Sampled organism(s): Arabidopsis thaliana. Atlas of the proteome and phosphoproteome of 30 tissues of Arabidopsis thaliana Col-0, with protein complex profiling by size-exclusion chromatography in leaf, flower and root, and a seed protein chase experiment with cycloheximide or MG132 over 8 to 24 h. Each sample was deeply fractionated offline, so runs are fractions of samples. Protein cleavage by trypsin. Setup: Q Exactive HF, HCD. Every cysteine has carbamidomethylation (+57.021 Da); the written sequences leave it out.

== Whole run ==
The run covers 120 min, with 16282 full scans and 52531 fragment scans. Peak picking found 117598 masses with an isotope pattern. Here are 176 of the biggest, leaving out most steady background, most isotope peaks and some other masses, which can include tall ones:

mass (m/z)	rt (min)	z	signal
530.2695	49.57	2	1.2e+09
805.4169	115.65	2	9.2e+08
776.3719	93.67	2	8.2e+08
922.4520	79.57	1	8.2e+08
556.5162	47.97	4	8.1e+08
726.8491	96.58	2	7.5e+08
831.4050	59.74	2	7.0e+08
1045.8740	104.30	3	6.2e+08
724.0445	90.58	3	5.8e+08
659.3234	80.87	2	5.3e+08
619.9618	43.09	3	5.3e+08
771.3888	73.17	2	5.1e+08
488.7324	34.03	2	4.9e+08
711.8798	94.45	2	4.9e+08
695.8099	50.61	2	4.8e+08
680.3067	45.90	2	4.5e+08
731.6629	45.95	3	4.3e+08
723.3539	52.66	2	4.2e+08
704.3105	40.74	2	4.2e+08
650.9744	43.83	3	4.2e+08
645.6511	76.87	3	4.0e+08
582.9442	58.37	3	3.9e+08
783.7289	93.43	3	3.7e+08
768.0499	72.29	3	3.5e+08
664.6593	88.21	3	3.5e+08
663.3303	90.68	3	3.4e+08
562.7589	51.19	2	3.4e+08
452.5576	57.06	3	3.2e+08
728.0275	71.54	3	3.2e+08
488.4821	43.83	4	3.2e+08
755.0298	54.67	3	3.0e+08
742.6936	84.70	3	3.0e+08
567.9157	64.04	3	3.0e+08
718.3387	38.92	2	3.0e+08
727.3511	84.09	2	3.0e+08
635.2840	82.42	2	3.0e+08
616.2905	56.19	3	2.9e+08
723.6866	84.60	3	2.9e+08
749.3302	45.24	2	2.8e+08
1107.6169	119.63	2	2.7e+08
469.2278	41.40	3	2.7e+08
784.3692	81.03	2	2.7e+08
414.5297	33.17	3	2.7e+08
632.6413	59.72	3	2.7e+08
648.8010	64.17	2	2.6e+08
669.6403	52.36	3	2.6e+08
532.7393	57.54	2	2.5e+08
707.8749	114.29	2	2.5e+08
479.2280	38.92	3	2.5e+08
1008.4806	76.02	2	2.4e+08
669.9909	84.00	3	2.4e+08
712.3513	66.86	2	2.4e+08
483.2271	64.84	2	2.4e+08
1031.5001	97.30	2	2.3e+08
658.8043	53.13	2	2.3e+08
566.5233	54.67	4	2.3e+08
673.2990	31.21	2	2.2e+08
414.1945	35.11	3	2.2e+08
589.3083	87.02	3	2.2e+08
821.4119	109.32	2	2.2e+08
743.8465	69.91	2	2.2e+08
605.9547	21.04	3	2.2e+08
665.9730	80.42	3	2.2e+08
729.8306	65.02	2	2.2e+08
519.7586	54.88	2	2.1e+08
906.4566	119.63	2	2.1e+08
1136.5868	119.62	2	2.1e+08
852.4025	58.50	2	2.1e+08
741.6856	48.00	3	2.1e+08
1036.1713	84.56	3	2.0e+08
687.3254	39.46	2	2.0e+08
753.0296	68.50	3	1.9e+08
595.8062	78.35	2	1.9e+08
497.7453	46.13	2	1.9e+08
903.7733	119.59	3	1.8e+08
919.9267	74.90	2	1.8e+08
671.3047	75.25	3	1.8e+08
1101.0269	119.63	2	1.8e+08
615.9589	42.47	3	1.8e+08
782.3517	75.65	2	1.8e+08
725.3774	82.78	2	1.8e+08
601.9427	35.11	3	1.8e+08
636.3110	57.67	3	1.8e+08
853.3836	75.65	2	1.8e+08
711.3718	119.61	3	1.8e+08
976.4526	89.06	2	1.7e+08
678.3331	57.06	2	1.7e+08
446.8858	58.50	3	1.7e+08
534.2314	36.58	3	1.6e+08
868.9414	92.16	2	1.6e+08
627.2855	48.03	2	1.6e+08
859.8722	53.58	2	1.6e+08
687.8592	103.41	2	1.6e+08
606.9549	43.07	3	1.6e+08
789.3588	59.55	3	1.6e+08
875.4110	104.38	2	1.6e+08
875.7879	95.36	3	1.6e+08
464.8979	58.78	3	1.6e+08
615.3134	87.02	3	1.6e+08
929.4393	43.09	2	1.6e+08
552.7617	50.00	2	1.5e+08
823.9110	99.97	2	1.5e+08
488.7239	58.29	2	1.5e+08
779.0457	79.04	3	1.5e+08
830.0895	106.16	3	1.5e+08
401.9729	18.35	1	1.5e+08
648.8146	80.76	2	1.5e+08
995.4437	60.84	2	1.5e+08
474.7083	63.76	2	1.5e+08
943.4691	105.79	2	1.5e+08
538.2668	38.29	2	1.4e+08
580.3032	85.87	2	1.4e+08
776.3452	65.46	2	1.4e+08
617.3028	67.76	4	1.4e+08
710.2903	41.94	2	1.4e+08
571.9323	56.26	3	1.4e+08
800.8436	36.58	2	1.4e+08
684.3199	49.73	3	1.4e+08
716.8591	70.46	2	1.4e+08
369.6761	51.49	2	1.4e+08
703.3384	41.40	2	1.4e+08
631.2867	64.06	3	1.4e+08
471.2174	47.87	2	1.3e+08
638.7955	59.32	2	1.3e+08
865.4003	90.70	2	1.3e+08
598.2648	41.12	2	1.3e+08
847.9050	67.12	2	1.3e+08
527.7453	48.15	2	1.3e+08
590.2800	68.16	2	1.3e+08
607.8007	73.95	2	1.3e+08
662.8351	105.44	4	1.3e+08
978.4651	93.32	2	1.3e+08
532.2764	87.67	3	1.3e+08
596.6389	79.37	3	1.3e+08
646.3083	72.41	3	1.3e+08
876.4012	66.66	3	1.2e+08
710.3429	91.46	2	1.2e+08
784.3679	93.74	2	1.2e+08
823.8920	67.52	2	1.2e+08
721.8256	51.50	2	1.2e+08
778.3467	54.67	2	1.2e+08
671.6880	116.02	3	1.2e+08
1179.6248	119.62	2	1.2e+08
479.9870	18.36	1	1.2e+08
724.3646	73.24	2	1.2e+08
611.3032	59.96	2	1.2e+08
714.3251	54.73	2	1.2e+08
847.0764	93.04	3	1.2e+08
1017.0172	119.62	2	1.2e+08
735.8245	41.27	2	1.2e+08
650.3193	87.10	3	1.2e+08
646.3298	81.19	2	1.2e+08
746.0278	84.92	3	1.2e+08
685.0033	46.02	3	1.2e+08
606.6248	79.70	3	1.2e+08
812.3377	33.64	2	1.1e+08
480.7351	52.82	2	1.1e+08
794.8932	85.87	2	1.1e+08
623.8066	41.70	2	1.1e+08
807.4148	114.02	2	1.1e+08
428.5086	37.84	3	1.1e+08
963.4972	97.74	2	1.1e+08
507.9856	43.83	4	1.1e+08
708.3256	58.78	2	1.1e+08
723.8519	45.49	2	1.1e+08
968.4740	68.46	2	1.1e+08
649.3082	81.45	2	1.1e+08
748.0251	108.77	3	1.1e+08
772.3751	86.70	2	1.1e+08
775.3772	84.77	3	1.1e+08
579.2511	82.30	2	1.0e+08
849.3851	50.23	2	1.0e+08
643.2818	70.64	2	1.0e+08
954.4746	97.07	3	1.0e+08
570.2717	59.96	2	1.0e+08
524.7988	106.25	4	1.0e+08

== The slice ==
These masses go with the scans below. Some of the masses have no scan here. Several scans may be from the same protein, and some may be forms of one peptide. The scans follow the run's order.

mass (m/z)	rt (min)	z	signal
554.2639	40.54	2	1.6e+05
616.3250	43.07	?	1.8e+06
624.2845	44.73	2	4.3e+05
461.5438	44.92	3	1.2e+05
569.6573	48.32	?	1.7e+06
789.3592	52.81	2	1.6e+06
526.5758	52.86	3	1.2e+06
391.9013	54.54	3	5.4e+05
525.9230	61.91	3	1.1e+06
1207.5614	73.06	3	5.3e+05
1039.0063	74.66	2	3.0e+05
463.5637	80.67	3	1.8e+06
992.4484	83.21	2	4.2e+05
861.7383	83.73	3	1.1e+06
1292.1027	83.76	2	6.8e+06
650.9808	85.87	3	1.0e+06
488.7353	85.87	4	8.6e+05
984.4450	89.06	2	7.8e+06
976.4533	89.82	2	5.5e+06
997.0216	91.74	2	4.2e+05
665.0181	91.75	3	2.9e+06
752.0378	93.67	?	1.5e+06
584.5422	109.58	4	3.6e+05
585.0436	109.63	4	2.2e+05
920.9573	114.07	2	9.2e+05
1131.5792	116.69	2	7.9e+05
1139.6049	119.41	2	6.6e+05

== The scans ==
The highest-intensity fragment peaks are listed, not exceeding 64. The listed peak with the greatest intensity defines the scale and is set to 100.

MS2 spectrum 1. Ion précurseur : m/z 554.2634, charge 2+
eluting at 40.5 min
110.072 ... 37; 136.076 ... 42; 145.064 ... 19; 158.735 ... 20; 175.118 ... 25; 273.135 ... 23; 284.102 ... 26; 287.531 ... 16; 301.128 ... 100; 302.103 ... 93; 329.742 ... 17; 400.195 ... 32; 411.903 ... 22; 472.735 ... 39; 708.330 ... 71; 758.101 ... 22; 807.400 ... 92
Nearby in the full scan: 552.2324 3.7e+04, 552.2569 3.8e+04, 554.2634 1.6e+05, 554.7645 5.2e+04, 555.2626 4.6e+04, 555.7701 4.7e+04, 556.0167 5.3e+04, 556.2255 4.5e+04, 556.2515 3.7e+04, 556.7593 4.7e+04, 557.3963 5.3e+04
Assigned peaks:
y1	175.118
y5	708.330
y6	807.400
y7^2+	472.735
b2	301.128
b3	400.195
a2	273.135
imm H	110.072
imm Y	136.076
Peptide: YHVQEFER
Match probability: 99%
Source protein: Phosphatidylinositol/phosphatidylcholine transfer protein SFH13 (SFH13, Q501H5) (or a close relative)

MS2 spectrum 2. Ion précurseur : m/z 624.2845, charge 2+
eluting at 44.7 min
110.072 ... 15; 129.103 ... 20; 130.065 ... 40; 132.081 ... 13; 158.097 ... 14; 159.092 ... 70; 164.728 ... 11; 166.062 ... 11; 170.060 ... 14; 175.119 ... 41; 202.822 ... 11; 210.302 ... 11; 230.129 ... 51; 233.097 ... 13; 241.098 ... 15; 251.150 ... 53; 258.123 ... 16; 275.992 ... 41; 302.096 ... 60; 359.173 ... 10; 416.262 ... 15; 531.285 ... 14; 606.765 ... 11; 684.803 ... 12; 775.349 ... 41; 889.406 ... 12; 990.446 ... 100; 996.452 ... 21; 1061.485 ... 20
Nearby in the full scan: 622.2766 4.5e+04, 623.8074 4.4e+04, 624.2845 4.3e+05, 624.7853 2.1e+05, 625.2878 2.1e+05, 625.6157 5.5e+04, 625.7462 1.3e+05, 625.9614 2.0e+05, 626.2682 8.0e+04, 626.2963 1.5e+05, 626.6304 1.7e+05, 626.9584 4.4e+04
Assigned peaks:
y1	175.119
y3	416.262
y4	531.285
y6	775.349
y7	889.406
y8	990.446
y9	1061.485
b2	258.123
b3	359.173
a2	230.129
imm W	159.092
Peptide: WATNDEDLQR
Match probability: 99%
Source protein: Glycine-rich RNA-binding protein 8 (RBG8, Q03251)

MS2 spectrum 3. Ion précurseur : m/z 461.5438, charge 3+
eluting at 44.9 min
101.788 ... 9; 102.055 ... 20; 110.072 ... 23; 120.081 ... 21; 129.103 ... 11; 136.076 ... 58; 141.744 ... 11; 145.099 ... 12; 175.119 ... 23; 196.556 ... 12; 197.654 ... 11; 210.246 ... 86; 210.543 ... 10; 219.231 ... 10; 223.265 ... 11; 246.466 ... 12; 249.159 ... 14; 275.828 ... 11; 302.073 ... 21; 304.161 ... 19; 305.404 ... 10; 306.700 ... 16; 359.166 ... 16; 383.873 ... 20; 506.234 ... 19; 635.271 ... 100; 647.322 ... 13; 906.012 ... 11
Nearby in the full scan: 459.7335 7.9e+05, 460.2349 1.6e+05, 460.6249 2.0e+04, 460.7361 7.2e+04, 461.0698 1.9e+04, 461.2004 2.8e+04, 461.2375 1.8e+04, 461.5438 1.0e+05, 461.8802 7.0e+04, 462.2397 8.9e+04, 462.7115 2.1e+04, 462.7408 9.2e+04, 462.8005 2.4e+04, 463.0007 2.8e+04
Assigned peaks:
y1	175.119
y2	304.161
b3	359.166
b4	506.234
b5	635.271
imm E	102.055
imm F	120.081
Peptide: RSDFEISEDER
Match probability: 99%
Source protein: Phosphatidylinositol/phosphatidylcholine transfer protein SFH13 (SFH13, Q501H5)

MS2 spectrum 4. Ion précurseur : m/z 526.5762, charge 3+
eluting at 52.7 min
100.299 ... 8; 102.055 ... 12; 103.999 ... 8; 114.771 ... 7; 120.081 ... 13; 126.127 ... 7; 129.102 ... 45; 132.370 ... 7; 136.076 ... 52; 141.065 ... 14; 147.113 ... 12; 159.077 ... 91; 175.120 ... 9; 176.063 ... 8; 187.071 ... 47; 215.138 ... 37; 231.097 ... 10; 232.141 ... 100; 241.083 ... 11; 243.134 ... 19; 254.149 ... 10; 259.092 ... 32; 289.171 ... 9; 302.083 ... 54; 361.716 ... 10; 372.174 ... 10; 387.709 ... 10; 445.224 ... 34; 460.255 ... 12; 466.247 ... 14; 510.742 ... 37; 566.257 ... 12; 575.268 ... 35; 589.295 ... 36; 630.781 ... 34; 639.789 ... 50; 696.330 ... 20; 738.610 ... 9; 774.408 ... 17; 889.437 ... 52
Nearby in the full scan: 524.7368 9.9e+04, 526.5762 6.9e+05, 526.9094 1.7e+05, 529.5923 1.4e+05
Assigned peaks:
y1	175.120
y2	232.141
y4	460.255
y5	589.295
y7	774.408
y7^2+	387.709
y8	889.437
y8^2+	445.224
y9^2+	510.742
y10^2+	575.268
y11^2+	639.789
y12^2+	696.330
b2	187.071
y10-18^2+	566.257
y11-18^2+	630.781
a2	159.077
IE-28 internal	215.138
EE-28 internal	231.097
EE-18 internal	241.083
IE internal	243.134
EE internal	259.092
IEE internal	372.174
imm E	102.055
Peptide: DAIEEMN(+0.98)GKELDGR
Match probability: 99%
Source protein: Glycine-rich RNA-binding protein 8 (RBG8, Q03251)

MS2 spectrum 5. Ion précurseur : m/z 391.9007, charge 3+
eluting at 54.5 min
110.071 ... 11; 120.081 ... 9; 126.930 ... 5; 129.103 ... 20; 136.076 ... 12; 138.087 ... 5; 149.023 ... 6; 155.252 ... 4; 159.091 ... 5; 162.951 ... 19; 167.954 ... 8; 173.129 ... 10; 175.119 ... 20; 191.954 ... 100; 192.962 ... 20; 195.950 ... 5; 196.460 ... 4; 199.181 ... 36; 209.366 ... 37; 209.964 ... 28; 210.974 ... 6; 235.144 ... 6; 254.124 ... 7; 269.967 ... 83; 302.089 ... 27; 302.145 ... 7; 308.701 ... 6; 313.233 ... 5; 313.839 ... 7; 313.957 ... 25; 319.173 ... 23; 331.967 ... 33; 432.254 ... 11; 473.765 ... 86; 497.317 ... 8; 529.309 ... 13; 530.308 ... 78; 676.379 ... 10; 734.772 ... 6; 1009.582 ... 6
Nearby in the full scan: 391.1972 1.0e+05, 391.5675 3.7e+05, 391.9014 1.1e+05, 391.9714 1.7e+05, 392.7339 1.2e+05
Assigned peaks:
y1	175.119
y3	319.173
y4	432.254
y5	529.309
y6	676.379
y8^2+	473.765
y9^2+	530.308
b4	497.317
y3-17	302.145
a2	199.181
imm F	120.081
Peptide: IINRFPIGSR picked at isotope +1
Match probability: 99%
Source protein: GroES-like zinc-binding alcohol dehydrogenase family protein (HER2, F4KAS6)

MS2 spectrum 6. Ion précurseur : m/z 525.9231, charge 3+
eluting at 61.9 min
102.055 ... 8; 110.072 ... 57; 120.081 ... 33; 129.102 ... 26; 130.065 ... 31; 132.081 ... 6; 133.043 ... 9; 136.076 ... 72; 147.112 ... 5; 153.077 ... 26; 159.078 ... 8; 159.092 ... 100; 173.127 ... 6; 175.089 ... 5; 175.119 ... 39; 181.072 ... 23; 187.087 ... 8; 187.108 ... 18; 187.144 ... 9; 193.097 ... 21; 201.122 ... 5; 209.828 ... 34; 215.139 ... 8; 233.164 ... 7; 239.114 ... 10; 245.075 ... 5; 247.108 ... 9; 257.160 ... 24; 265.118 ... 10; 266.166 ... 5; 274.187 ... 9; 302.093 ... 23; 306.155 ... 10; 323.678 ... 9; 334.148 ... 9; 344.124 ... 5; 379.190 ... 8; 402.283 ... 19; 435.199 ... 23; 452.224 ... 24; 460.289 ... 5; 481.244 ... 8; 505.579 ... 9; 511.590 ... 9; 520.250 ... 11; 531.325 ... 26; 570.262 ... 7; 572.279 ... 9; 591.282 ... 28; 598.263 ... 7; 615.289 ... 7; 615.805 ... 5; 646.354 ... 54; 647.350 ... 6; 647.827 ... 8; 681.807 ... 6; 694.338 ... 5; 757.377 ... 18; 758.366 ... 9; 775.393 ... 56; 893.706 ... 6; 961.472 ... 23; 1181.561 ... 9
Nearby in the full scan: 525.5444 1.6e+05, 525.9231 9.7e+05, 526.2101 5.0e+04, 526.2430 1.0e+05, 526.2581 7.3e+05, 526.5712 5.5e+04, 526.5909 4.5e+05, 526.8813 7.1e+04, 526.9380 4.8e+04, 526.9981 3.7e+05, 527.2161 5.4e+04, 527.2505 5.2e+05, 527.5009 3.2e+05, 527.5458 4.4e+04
Assigned peaks:
y1	175.119
y2	274.187
y3	402.283
y4	531.325
y4^2+	266.166
y5	646.354
y5^2+	323.678
y6	775.393
y7	961.472
y7^2+	481.244
y9	1181.561
y9^2+	591.282
y10^2+	647.827
b1	181.072
b4	452.224
b5	615.289
y2-17	257.160
y6-18	757.377
y6-17	758.366
y6-18^2+	379.190
a1	153.077
p-17^3+	520.250
TL-28 internal	187.144
TL internal	215.139
ED internal	245.075
imm E	102.055
imm H	110.072
imm Y	136.076
imm W	159.092
Peptide: (+43.01)-HTLGYWEDEKVR
Match probability: 90%
Source protein: Succinate dehydrogenase [ubiquinone] flavoprotein subunit 1, mitochondrial (SDH1-1, O82663)

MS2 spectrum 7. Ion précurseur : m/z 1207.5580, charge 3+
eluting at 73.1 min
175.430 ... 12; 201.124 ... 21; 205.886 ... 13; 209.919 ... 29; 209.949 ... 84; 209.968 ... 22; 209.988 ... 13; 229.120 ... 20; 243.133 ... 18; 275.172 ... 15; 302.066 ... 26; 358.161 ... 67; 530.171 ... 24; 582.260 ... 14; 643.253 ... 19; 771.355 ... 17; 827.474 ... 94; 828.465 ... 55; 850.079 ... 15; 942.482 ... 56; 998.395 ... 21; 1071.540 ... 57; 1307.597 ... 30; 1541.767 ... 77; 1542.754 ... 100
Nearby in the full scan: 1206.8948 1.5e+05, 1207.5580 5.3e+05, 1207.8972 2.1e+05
Assigned peaks: -
Peptide: no reliable match

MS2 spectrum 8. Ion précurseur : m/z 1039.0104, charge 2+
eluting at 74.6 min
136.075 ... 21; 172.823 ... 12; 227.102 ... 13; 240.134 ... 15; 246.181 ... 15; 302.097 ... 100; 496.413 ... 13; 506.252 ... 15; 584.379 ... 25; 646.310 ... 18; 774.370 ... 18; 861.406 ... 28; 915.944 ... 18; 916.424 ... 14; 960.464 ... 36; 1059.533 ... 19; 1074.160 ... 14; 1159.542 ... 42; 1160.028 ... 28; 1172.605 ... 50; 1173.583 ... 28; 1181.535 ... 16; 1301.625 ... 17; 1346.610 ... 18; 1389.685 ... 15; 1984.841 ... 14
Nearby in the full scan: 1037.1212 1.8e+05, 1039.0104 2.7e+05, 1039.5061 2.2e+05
Assigned peaks:
y6	646.310
y8	774.370
y9	861.406
y10	960.464
y11	1059.533
y12	1172.605
y18^2+	915.944
Peptide: FVPETSDELVVSGAGDAEVR
Match probability: 90%
Source protein: Protein ALTERED SEED GERMINATION 2 (ASG2, Q94BQ3)

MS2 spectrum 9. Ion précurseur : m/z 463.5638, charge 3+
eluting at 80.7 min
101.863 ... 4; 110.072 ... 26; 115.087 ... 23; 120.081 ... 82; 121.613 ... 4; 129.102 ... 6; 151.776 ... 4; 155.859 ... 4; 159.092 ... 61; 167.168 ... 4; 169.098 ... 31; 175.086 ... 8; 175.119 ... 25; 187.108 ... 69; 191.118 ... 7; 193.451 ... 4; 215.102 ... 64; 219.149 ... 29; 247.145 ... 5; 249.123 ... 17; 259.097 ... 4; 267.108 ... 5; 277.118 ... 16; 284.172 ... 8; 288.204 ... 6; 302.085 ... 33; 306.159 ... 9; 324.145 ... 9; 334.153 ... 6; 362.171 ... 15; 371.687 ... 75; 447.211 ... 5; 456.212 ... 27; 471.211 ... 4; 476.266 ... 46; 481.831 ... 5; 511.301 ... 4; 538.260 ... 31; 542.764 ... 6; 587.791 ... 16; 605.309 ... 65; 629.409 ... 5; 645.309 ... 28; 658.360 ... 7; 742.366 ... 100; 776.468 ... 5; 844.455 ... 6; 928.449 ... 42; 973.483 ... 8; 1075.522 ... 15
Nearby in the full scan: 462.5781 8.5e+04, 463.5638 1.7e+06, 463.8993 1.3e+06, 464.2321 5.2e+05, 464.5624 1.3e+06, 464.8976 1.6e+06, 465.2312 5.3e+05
Assigned peaks:
y1	175.119
y2	288.204
y4	476.266
y5	605.309
y6	742.366
y6^2+	371.687
y7	928.449
y8	1075.522
y8^2+	538.260
y9^2+	587.791
y10^2+	645.309
b2	215.102
y7-17^2+	456.212
a2	187.108
VF-28 internal	219.149
VF internal	247.145
HE internal	267.108
FW-28 internal	306.159
WH internal	324.145
FW internal	334.153
DVF internal	362.171
FWH internal	471.211
imm H	110.072
imm F	120.081
imm W	159.092
Peptide: VDVFWHEGMLR
Match probability: 99%
Source protein: Histone deacetylase 8 (HDA8, Q94EJ2)

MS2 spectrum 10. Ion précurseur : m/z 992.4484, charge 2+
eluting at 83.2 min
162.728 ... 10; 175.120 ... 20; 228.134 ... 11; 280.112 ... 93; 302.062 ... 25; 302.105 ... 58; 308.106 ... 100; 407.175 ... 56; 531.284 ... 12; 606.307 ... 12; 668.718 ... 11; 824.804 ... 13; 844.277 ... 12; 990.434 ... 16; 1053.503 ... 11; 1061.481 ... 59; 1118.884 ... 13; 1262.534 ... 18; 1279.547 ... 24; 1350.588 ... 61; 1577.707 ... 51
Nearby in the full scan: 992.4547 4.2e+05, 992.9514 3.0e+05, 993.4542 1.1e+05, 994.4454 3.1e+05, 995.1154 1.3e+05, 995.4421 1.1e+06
Relative to scan 2, the neutral mass is about 736.33 Da heavier. Shared peaks include that scan's y1, y4, y8 and y9.
Assigned peaks:
y1	175.120
y4	531.284
y8	990.434
y9	1061.481
y10	1279.547
y11	1350.588
y14	1577.707
b2	308.106
b3	407.175
y10-17	1262.534
a2	280.112
GGL internal	228.134
Peptide: CFVGGLAW(+31.99)ATNDEDLQR
Match probability: 90%
Source protein: Glycine-rich RNA-binding protein 8 (RBG8, Q03251)

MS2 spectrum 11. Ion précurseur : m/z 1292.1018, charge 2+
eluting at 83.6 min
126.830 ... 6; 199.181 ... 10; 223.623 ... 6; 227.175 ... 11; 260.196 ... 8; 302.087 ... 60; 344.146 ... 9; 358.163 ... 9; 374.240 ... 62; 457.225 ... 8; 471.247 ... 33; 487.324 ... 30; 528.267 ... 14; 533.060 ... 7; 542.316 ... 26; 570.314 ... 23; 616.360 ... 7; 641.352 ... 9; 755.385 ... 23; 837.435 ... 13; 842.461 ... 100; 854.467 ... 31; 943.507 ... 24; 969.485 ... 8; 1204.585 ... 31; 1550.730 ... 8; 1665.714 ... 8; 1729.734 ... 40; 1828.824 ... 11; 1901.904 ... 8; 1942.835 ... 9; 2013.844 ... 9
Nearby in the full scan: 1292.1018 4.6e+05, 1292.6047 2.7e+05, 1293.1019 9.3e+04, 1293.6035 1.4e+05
Assigned peaks:
y2	260.196
y3	374.240
y4	487.324
y5	616.360
y7	842.461
y8	943.507
y10	1204.585
y14	1729.734
y15	1828.824
y16	1942.835
b2	227.175
b4	471.247
b5	570.314
b6	641.352
b7	755.385
b8	854.467
b9	969.485
b8-17	837.435
a2	199.181
a5	542.316
EDV internal	344.146
LED internal	358.163
LEDV internal	457.225
Peptide: LLEDVANVDCSYNM(+15.99)TPEELNIK
Match probability: 99%
Source protein: D-3-phosphoglycerate dehydrogenase 1, chloroplastic (PGDH1, O49485)

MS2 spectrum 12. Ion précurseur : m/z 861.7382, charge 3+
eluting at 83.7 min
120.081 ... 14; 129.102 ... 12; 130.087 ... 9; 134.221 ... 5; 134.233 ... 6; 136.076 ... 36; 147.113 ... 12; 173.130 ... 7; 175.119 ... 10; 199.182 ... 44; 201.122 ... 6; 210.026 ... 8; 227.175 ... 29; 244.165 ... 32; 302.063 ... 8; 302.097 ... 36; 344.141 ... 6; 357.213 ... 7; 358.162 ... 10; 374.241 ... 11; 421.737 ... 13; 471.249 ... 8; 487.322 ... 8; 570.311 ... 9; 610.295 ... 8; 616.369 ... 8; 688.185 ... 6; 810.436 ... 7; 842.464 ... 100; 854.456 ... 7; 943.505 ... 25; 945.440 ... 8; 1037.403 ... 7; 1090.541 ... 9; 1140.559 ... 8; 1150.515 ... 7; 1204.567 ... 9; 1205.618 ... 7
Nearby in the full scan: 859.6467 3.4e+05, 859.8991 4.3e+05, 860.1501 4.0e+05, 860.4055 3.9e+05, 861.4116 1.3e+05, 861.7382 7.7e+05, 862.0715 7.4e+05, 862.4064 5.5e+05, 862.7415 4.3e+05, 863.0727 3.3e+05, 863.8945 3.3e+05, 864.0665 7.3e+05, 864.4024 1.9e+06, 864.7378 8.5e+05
The same neutral mass as scan 11, in a different charge state and at about the same time. The peaks in common include scan 11's b5, b8, y3, y4, y5, y7, y8 and y10.
Assigned peaks:
y1	147.113
y3	374.241
y4	487.322
y4^2+	244.165
y5	616.369
y7	842.464
y7^2+	421.737
y8	943.505
y9	1090.541
y10	1204.567
b2	227.175
b4	471.249
b5	570.311
b8	854.456
y1-18	129.102
y1-17	130.087
y3-17	357.213
a2	199.182
LED internal	358.162
imm Y	136.076
Peptide: LLEDVANVDCSYNM(+15.99)TPEELNIK
Match probability: 99%
Source protein: D-3-phosphoglycerate dehydrogenase 1, chloroplastic (PGDH1, O49485)

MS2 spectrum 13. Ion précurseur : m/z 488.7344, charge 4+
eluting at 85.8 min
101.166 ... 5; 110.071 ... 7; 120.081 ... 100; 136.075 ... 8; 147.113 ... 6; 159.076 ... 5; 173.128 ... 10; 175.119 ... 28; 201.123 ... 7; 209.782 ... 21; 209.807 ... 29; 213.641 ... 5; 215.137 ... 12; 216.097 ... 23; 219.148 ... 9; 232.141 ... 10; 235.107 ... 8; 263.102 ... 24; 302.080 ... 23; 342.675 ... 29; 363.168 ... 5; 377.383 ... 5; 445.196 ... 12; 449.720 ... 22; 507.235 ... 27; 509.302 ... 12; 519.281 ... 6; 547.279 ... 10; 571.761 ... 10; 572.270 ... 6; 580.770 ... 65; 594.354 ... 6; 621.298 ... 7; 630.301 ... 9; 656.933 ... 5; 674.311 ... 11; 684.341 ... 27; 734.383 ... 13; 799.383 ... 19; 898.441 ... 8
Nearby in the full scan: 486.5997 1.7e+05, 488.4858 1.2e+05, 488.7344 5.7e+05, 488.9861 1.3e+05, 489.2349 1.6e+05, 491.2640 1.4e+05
Assigned peaks:
y1	175.119
y4	547.279
y5	684.341
y5^2+	342.675
y7	898.441
y7^2+	449.720
y8^2+	507.235
y9^2+	580.770
y10^2+	630.301
b2	159.076
b3	216.097
y9-18^2+	571.761
y10-18^2+	621.298
b7-18	674.311
TV-28 internal	173.128
TV internal	201.123
FD-28 internal	235.107
FD internal	263.102
imm H	110.071
imm F	120.081
Peptide: TGGLFDTVFDVDHDKER picked at isotope +1
Match probability: 99%
Source protein: Starch synthase 3, chloroplastic/amyloplastic (SS3, F4IAG2)

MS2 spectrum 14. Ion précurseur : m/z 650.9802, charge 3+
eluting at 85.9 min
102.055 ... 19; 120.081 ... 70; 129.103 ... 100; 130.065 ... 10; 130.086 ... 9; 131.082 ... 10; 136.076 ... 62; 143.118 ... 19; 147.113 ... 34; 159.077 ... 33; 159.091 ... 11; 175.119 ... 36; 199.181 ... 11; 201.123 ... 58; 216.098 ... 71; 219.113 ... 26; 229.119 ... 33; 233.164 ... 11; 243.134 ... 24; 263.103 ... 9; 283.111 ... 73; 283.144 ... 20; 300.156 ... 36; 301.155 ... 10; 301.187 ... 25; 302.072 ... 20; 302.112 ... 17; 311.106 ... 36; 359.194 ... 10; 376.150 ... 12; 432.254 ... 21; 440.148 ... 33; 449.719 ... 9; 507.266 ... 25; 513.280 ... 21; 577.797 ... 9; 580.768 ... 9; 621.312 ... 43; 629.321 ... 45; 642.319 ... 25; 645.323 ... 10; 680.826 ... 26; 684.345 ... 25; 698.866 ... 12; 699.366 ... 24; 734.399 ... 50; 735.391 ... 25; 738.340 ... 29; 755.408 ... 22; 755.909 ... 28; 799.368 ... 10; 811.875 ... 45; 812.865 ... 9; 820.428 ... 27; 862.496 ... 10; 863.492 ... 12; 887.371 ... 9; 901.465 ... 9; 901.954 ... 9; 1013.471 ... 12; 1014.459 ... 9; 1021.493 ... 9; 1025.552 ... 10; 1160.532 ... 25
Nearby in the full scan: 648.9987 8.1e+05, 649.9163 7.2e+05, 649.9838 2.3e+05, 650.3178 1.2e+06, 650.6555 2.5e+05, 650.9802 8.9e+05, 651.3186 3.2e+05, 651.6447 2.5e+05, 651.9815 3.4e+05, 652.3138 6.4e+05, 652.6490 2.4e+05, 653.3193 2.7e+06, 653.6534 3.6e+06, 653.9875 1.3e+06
Assigned peaks:
y1	175.119
y3	432.254
y5	684.345
y6	799.368
y7^2+	449.719
y8	1013.471
y9	1160.532
y9^2+	580.768
y11^2+	680.826
y12^2+	738.340
y13^2+	811.875
b2	159.077
b3	216.098
a2	131.082
imm E	102.055
imm F	120.081
Peptide: TGGLFDTVFDVDHDKER
Match probability: 99%
Source protein: Starch synthase 3, chloroplastic/amyloplastic (SS3, F4IAG2)

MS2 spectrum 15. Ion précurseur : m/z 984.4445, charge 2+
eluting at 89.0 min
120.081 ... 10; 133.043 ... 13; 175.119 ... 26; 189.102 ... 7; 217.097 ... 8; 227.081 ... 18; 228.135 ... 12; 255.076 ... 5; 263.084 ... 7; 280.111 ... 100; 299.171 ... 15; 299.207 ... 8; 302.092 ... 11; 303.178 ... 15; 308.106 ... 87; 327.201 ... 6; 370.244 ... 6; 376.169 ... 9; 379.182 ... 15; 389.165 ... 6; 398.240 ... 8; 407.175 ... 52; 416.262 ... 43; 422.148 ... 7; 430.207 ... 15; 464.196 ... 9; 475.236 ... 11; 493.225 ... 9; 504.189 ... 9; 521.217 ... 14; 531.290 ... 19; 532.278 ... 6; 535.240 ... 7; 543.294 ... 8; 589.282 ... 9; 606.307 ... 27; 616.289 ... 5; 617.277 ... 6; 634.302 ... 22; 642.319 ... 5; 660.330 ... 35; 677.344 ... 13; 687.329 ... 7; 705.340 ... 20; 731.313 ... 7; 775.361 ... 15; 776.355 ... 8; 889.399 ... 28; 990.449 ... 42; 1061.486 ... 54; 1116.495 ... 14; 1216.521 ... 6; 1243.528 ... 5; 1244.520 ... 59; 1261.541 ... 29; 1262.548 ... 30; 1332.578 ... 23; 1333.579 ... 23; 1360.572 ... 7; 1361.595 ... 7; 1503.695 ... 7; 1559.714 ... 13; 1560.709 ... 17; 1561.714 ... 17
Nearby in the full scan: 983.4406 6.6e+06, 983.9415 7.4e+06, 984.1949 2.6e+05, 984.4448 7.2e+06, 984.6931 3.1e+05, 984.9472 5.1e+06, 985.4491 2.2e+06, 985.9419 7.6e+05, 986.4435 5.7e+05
Relative to scan 10, the neutral mass is about 16.01 Da lighter. The peaks in common include that scan's b2, b3, y1, y4, y8 and y9. Shifted by that mass: that scan's y14 to 1561.714.
Assigned peaks:
y1	175.119
y2	303.178
y3	416.262
y4	531.290
y5	660.330
y6	775.361
y7	889.399
y8	990.449
y9	1061.486
y14	1561.714
b2	308.106
b3	407.175
b4	464.196
b5	521.217
b6	634.302
b7	705.340
y5-18	642.319
b3-18	389.165
b6-18	616.289
b7-18	687.329
a1	133.043
a2	280.111
a3	379.182
a5	493.225
a6	606.307
a7	677.344
GGL internal	228.135
GGLA internal	299.171
VGGL internal	327.201
imm F	120.081
Peptide: CFVGGLAW(+15.99)ATNDEDLQR
Match probability: 75%
Could also be: something else (confidence 25%)
Source protein: Glycine-rich RNA-binding protein 8 (RBG8, Q03251), if the peptide is right

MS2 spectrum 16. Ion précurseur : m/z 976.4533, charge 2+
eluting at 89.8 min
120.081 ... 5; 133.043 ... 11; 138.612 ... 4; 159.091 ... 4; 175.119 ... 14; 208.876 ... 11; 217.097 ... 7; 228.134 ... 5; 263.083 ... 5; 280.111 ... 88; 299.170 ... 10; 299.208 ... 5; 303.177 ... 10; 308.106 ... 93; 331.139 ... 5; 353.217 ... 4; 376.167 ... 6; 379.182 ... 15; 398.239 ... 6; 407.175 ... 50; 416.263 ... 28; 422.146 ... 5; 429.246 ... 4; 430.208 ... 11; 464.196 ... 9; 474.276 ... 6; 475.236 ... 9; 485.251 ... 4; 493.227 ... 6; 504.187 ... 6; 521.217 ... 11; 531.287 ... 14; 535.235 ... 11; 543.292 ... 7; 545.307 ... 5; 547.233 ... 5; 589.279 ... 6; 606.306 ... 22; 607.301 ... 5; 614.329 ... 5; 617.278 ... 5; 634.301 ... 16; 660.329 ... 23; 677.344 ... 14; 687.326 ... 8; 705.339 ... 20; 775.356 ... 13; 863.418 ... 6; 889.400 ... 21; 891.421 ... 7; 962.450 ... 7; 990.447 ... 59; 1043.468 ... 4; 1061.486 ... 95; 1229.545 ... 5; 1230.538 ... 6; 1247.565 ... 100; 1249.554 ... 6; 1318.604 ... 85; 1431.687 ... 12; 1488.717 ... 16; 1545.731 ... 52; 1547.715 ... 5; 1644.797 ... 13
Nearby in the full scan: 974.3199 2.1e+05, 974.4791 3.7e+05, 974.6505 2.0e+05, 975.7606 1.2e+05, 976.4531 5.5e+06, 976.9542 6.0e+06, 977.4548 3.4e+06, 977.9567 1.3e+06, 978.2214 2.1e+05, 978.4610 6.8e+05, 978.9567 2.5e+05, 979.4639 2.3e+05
Compared with scan 10, the neutral mass is about 31.99 Da lighter. Recurring here: that scan's b2, b3, y1, y4, y8 and y9. Moved by the same mass: scan 10's y10 to 1247.565, y11 to 1318.604, y14 to 1545.731.
Assigned peaks:
y1	175.119
y2	303.177
y3	416.263
y4	531.287
y5	660.329
y6	775.356
y7	889.400
y8	990.447
y9	1061.486
y10	1247.565
y11	1318.604
y12	1431.687
y13	1488.717
y14	1545.731
y15	1644.797
b2	308.106
b3	407.175
b4	464.196
b5	521.217
b6	634.301
b7	705.339
b8	891.421
b9	962.450
y9-18	1043.468
y10-18	1229.545
y10-17	1230.538
b7-18	687.326
a1	133.043
a2	280.111
a3	379.182
a6	606.306
a7	677.344
a8	863.418
GGL internal	228.134
GGLA internal	299.170
AWAT internal	430.208
imm F	120.081
imm W	159.091
Peptide: CFVGGLAWATNDEDLQR
Match probability: 99%
Source protein: Glycine-rich RNA-binding protein 8 (RBG8, Q03251)

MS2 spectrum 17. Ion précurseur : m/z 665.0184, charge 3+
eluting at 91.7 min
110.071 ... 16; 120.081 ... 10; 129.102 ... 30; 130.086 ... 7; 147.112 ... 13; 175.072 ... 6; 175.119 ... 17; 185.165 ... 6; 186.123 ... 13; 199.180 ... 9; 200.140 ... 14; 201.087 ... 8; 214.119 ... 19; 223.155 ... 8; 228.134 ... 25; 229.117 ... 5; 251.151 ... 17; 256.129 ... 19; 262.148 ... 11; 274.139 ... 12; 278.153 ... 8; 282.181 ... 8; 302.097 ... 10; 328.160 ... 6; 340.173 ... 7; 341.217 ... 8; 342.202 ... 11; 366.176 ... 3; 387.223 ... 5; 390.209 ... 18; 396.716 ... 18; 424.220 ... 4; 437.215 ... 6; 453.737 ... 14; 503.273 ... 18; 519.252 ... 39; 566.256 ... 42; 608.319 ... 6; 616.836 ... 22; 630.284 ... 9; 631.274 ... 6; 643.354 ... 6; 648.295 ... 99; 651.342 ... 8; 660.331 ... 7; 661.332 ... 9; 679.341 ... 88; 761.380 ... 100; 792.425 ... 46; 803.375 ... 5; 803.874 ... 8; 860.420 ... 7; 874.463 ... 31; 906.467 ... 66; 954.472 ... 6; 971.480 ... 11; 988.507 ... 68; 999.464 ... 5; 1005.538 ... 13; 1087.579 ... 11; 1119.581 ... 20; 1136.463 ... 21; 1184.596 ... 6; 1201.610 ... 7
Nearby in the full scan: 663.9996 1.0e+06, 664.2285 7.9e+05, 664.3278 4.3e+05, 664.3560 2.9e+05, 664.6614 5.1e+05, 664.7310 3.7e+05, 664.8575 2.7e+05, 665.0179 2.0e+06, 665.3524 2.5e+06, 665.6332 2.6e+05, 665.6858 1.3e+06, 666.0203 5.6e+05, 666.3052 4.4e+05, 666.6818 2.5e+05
Assigned peaks:
y1	175.119
y2	262.148
y3	390.209
y4	519.252
y5	648.295
y6	761.380
y7	874.463
y8	988.507
y9	1087.579
y10	1201.610
b2	251.151
b3	366.176
b4	437.215
b5	566.256
b6	679.341
b6^2+	340.173
b7	792.425
b7^2+	396.716
b8	906.467
b8^2+	453.737
b9	1005.538
b9^2+	503.273
b10	1119.581
b11^2+	616.836
y5-18	630.284
y5-17	631.274
y8-17	971.480
y10-17	1184.596
b6-18	661.332
b11-17^2+	608.319
a2	223.155
a6	651.342
NV-28 internal	186.123
LN-28 internal	200.140
AE internal	201.087
NV internal	214.119
LN internal	228.134
LD internal	229.117
NVN internal	328.160
LLN internal	341.217
imm H	110.071
Peptide: HLDAELLNVNLLEEQSR
Match probability: 99%
Source protein: Mitotic spindle checkpoint protein MAD1 (MAD1, Q9LTY1)

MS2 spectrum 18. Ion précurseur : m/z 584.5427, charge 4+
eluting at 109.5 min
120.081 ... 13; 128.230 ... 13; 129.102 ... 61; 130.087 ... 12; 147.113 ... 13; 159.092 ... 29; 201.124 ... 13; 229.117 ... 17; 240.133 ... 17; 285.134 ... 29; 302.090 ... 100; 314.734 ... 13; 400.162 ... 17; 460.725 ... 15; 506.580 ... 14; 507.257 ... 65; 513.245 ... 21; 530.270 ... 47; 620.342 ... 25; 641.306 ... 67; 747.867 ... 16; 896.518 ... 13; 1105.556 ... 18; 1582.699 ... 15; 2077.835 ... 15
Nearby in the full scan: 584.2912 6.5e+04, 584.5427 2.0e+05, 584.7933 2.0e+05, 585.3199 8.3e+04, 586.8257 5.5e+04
Assigned peaks:
y1	147.113
y4	507.257
y5	620.342
y9	1105.556
b2	285.134
b3	400.162
b4	513.245
b5	641.306
y1-18	129.102
y1-17	130.087
LS internal	201.124
DL internal	229.117
imm F	120.081
imm W	159.092
Peptide: FHDLQLSMEKLENELSSWK picked at isotope +1
Match probability: 90%
Source protein: Mitotic spindle checkpoint protein MAD1 (MAD1, Q9LTY1)

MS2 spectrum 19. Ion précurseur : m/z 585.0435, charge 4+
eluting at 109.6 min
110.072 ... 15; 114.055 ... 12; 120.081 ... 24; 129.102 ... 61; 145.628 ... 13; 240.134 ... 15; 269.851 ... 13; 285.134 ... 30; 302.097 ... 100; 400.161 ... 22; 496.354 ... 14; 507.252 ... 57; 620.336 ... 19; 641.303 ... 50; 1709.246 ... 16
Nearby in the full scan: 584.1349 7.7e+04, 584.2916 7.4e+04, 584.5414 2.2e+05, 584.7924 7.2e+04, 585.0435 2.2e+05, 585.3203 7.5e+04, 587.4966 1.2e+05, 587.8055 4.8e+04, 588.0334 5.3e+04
Assigned peaks:
y4	507.252
y5	620.336
b2	285.134
b3	400.161
b5	641.303
y1-18	129.102
imm H	110.072
imm F	120.081
Peptide: FHDLQLSMEKLENELSSWK picked at isotope +3
Match probability: 90%
Source protein: Mitotic spindle checkpoint protein MAD1 (MAD1, Q9LTY1)

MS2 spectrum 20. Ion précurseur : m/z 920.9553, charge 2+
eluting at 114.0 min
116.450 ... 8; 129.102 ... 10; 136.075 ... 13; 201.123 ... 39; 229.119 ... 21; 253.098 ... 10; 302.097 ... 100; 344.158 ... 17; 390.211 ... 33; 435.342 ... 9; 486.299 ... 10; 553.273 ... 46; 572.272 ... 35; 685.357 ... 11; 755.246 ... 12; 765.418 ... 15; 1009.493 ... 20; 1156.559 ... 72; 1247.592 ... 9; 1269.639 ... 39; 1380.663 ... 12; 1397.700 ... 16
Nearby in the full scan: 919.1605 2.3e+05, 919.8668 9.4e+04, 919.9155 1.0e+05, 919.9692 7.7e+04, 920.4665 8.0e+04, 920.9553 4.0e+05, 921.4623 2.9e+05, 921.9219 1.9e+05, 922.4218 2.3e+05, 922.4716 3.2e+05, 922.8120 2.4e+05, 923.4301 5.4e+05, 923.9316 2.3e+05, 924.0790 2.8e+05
Assigned peaks:
y3	390.211
y4	553.273
y6	765.418
y8	1009.493
y9	1156.559
y10	1269.639
y11	1397.700
b2	229.119
b5	572.272
b6	685.357
y11-17	1380.663
a2	201.123
SQQ internal	344.158
imm Y	136.075
Peptide: DISQQIFDELVYSQR
Match probability: 99%
Source protein: Leucine-rich repeat family protein (At1g15740, Q8H1Q4)

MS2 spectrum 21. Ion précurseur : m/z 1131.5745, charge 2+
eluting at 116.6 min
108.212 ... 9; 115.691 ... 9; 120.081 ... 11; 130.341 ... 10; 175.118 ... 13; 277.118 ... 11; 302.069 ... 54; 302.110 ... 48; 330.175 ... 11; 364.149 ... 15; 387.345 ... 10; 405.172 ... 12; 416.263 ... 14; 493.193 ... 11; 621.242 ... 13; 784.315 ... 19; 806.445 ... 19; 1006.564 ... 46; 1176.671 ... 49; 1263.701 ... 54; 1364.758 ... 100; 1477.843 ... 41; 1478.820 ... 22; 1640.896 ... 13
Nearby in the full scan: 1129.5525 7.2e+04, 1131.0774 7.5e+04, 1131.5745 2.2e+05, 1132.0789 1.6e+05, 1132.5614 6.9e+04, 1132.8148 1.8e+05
Assigned peaks:
y1	175.118
y3	416.263
y6	806.445
y8	1006.564
y10	1176.671
y11	1263.701
y12	1364.758
y13	1477.843
y14	1640.896
b3	364.149
b4	493.193
b5	621.242
b6	784.315
EF internal	277.118
imm F	120.081
Peptide: SEFEQYITSGLSLNLYQLR picked at isotope +1
Match probability: 99%
Source protein: Probable LRR receptor-like serine/threonine-protein kinase At1g06840 (At1g06840, C0LGD7)

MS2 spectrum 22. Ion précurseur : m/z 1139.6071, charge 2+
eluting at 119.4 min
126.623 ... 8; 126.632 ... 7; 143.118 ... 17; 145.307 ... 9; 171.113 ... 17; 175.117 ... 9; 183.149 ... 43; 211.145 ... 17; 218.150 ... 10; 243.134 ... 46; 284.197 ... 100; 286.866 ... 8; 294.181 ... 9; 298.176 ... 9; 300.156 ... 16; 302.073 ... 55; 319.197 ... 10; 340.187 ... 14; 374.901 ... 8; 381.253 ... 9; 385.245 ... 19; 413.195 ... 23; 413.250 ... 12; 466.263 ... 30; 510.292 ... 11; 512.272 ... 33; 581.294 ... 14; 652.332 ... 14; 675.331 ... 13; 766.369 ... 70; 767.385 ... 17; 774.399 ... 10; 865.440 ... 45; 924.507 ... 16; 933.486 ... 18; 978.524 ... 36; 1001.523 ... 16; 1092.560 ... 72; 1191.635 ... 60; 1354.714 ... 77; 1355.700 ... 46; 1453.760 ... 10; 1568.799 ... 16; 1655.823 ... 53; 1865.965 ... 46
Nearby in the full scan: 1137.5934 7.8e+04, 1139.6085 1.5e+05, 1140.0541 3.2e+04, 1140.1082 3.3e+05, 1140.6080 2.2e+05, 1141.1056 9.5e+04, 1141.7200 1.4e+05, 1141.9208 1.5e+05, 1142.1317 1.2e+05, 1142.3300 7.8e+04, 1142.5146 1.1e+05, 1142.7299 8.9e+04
Assigned peaks:
y2	218.150
y3	319.197
y4	466.263
y5	581.294
y6	652.332
y7	766.369
y8	865.440
y9	978.524
y10	1092.560
y11	1191.635
y13	1453.760
y14	1568.799
y15	1655.823
y17	1865.965
y17^2+	933.486
b2	171.113
b3	284.197
b5	510.292
b9	924.507
a2	143.118
PI-28 internal	183.149
PI internal	211.145
IE internal	243.134
PIS internal	298.176
IEP internal	340.187
PISDV internal	512.272
PISDVY internal	675.331
Peptide: GIIEPISDVYVNLVNADFTAK
Match probability: 99%
Source protein: D-3-phosphoglycerate dehydrogenase 1, chloroplastic (PGDH1, O49485)

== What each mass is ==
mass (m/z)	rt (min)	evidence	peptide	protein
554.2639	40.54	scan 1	YHVQEFER	SFH13 (or a close relative)
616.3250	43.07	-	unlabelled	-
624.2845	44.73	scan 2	WATNDEDLQR	RBG8
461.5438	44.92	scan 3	RSDFEISEDER	SFH13
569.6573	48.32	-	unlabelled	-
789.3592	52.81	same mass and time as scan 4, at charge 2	DAIEEMN(+0.98)GKELDGR	RBG8
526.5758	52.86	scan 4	DAIEEMN(+0.98)GKELDGR	RBG8
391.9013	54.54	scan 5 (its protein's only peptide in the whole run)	IINRFPIGSR picked at isotope +1	HER2 (rests on one peptide)
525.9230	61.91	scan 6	(+43.01)-HTLGYWEDEKVR	SDH1-1
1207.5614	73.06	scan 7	unlabelled	-
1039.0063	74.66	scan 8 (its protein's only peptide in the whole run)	FVPETSDELVVSGAGDAEVR	ASG2 (rests on one peptide)
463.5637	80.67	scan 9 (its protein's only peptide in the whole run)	VDVFWHEGMLR	HDA8 (rests on one peptide)
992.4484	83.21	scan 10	CFVGGLAW(+31.99)ATNDEDLQR	RBG8
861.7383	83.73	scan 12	LLEDVANVDCSYNM(+15.99)TPEELNIK	PGDH1
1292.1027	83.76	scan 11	LLEDVANVDCSYNM(+15.99)TPEELNIK	PGDH1
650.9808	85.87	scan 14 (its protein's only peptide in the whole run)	TGGLFDTVFDVDHDKER	SS3 (rests on one peptide)
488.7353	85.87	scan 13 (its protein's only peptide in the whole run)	TGGLFDTVFDVDHDKER picked at isotope +1	SS3 (rests on one peptide)
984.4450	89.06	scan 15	CFVGGLAW(+15.99)ATNDEDLQR (uncertain)	RBG8, if the peptide is right
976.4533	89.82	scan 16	CFVGGLAWATNDEDLQR	RBG8
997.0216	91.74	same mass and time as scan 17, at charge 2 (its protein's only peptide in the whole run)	HLDAELLNVNLLEEQSR	MAD1 (rests on one peptide)
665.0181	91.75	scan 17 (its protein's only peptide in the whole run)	HLDAELLNVNLLEEQSR	MAD1 (rests on one peptide)
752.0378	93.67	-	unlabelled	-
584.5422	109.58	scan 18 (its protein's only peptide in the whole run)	FHDLQLSMEKLENELSSWK picked at isotope +1	MAD1 (rests on one peptide)
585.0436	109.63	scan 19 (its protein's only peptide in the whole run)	FHDLQLSMEKLENELSSWK picked at isotope +3	MAD1 (rests on one peptide)
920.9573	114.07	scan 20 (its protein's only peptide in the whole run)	DISQQIFDELVYSQR	Leucine-rich repeat family protein (Q8H1Q4) (rests on one peptide)
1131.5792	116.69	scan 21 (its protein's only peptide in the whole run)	SEFEQYITSGLSLNLYQLR picked at isotope +1	At1g06840 (rests on one peptide)
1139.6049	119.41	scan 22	GIIEPISDVYVNLVNADFTAK	PGDH1

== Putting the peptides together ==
- Scans 1 and 3: 2 peptides of Phosphatidylinositol/phosphatidylcholine transfer protein SFH13 (SFH13, Q501H5). These scans cover residues 17-27 and 190-197 of its 625 residues. 1 of the peptides could also come from a close relative.
- Scans 2, 4, 10 and 16: 3 peptides of Glycine-rich RNA-binding protein 8 (RBG8, Q03251). These scans cover residues 8-24 and 62-75 of its 169 residues. Scan 15 may belong here too.
- Scans 11, 12 and 22: 2 peptides of D-3-phosphoglycerate dehydrogenase 1, chloroplastic (PGDH1, O49485). These scans cover residues 77-98 and 437-457 of its 603 residues.
- Scans 17, 18 and 19: 2 peptides of Mitotic spindle checkpoint protein MAD1 (MAD1, Q9LTY1). These scans cover residues 302-318 and 329-347 of its 726 residues.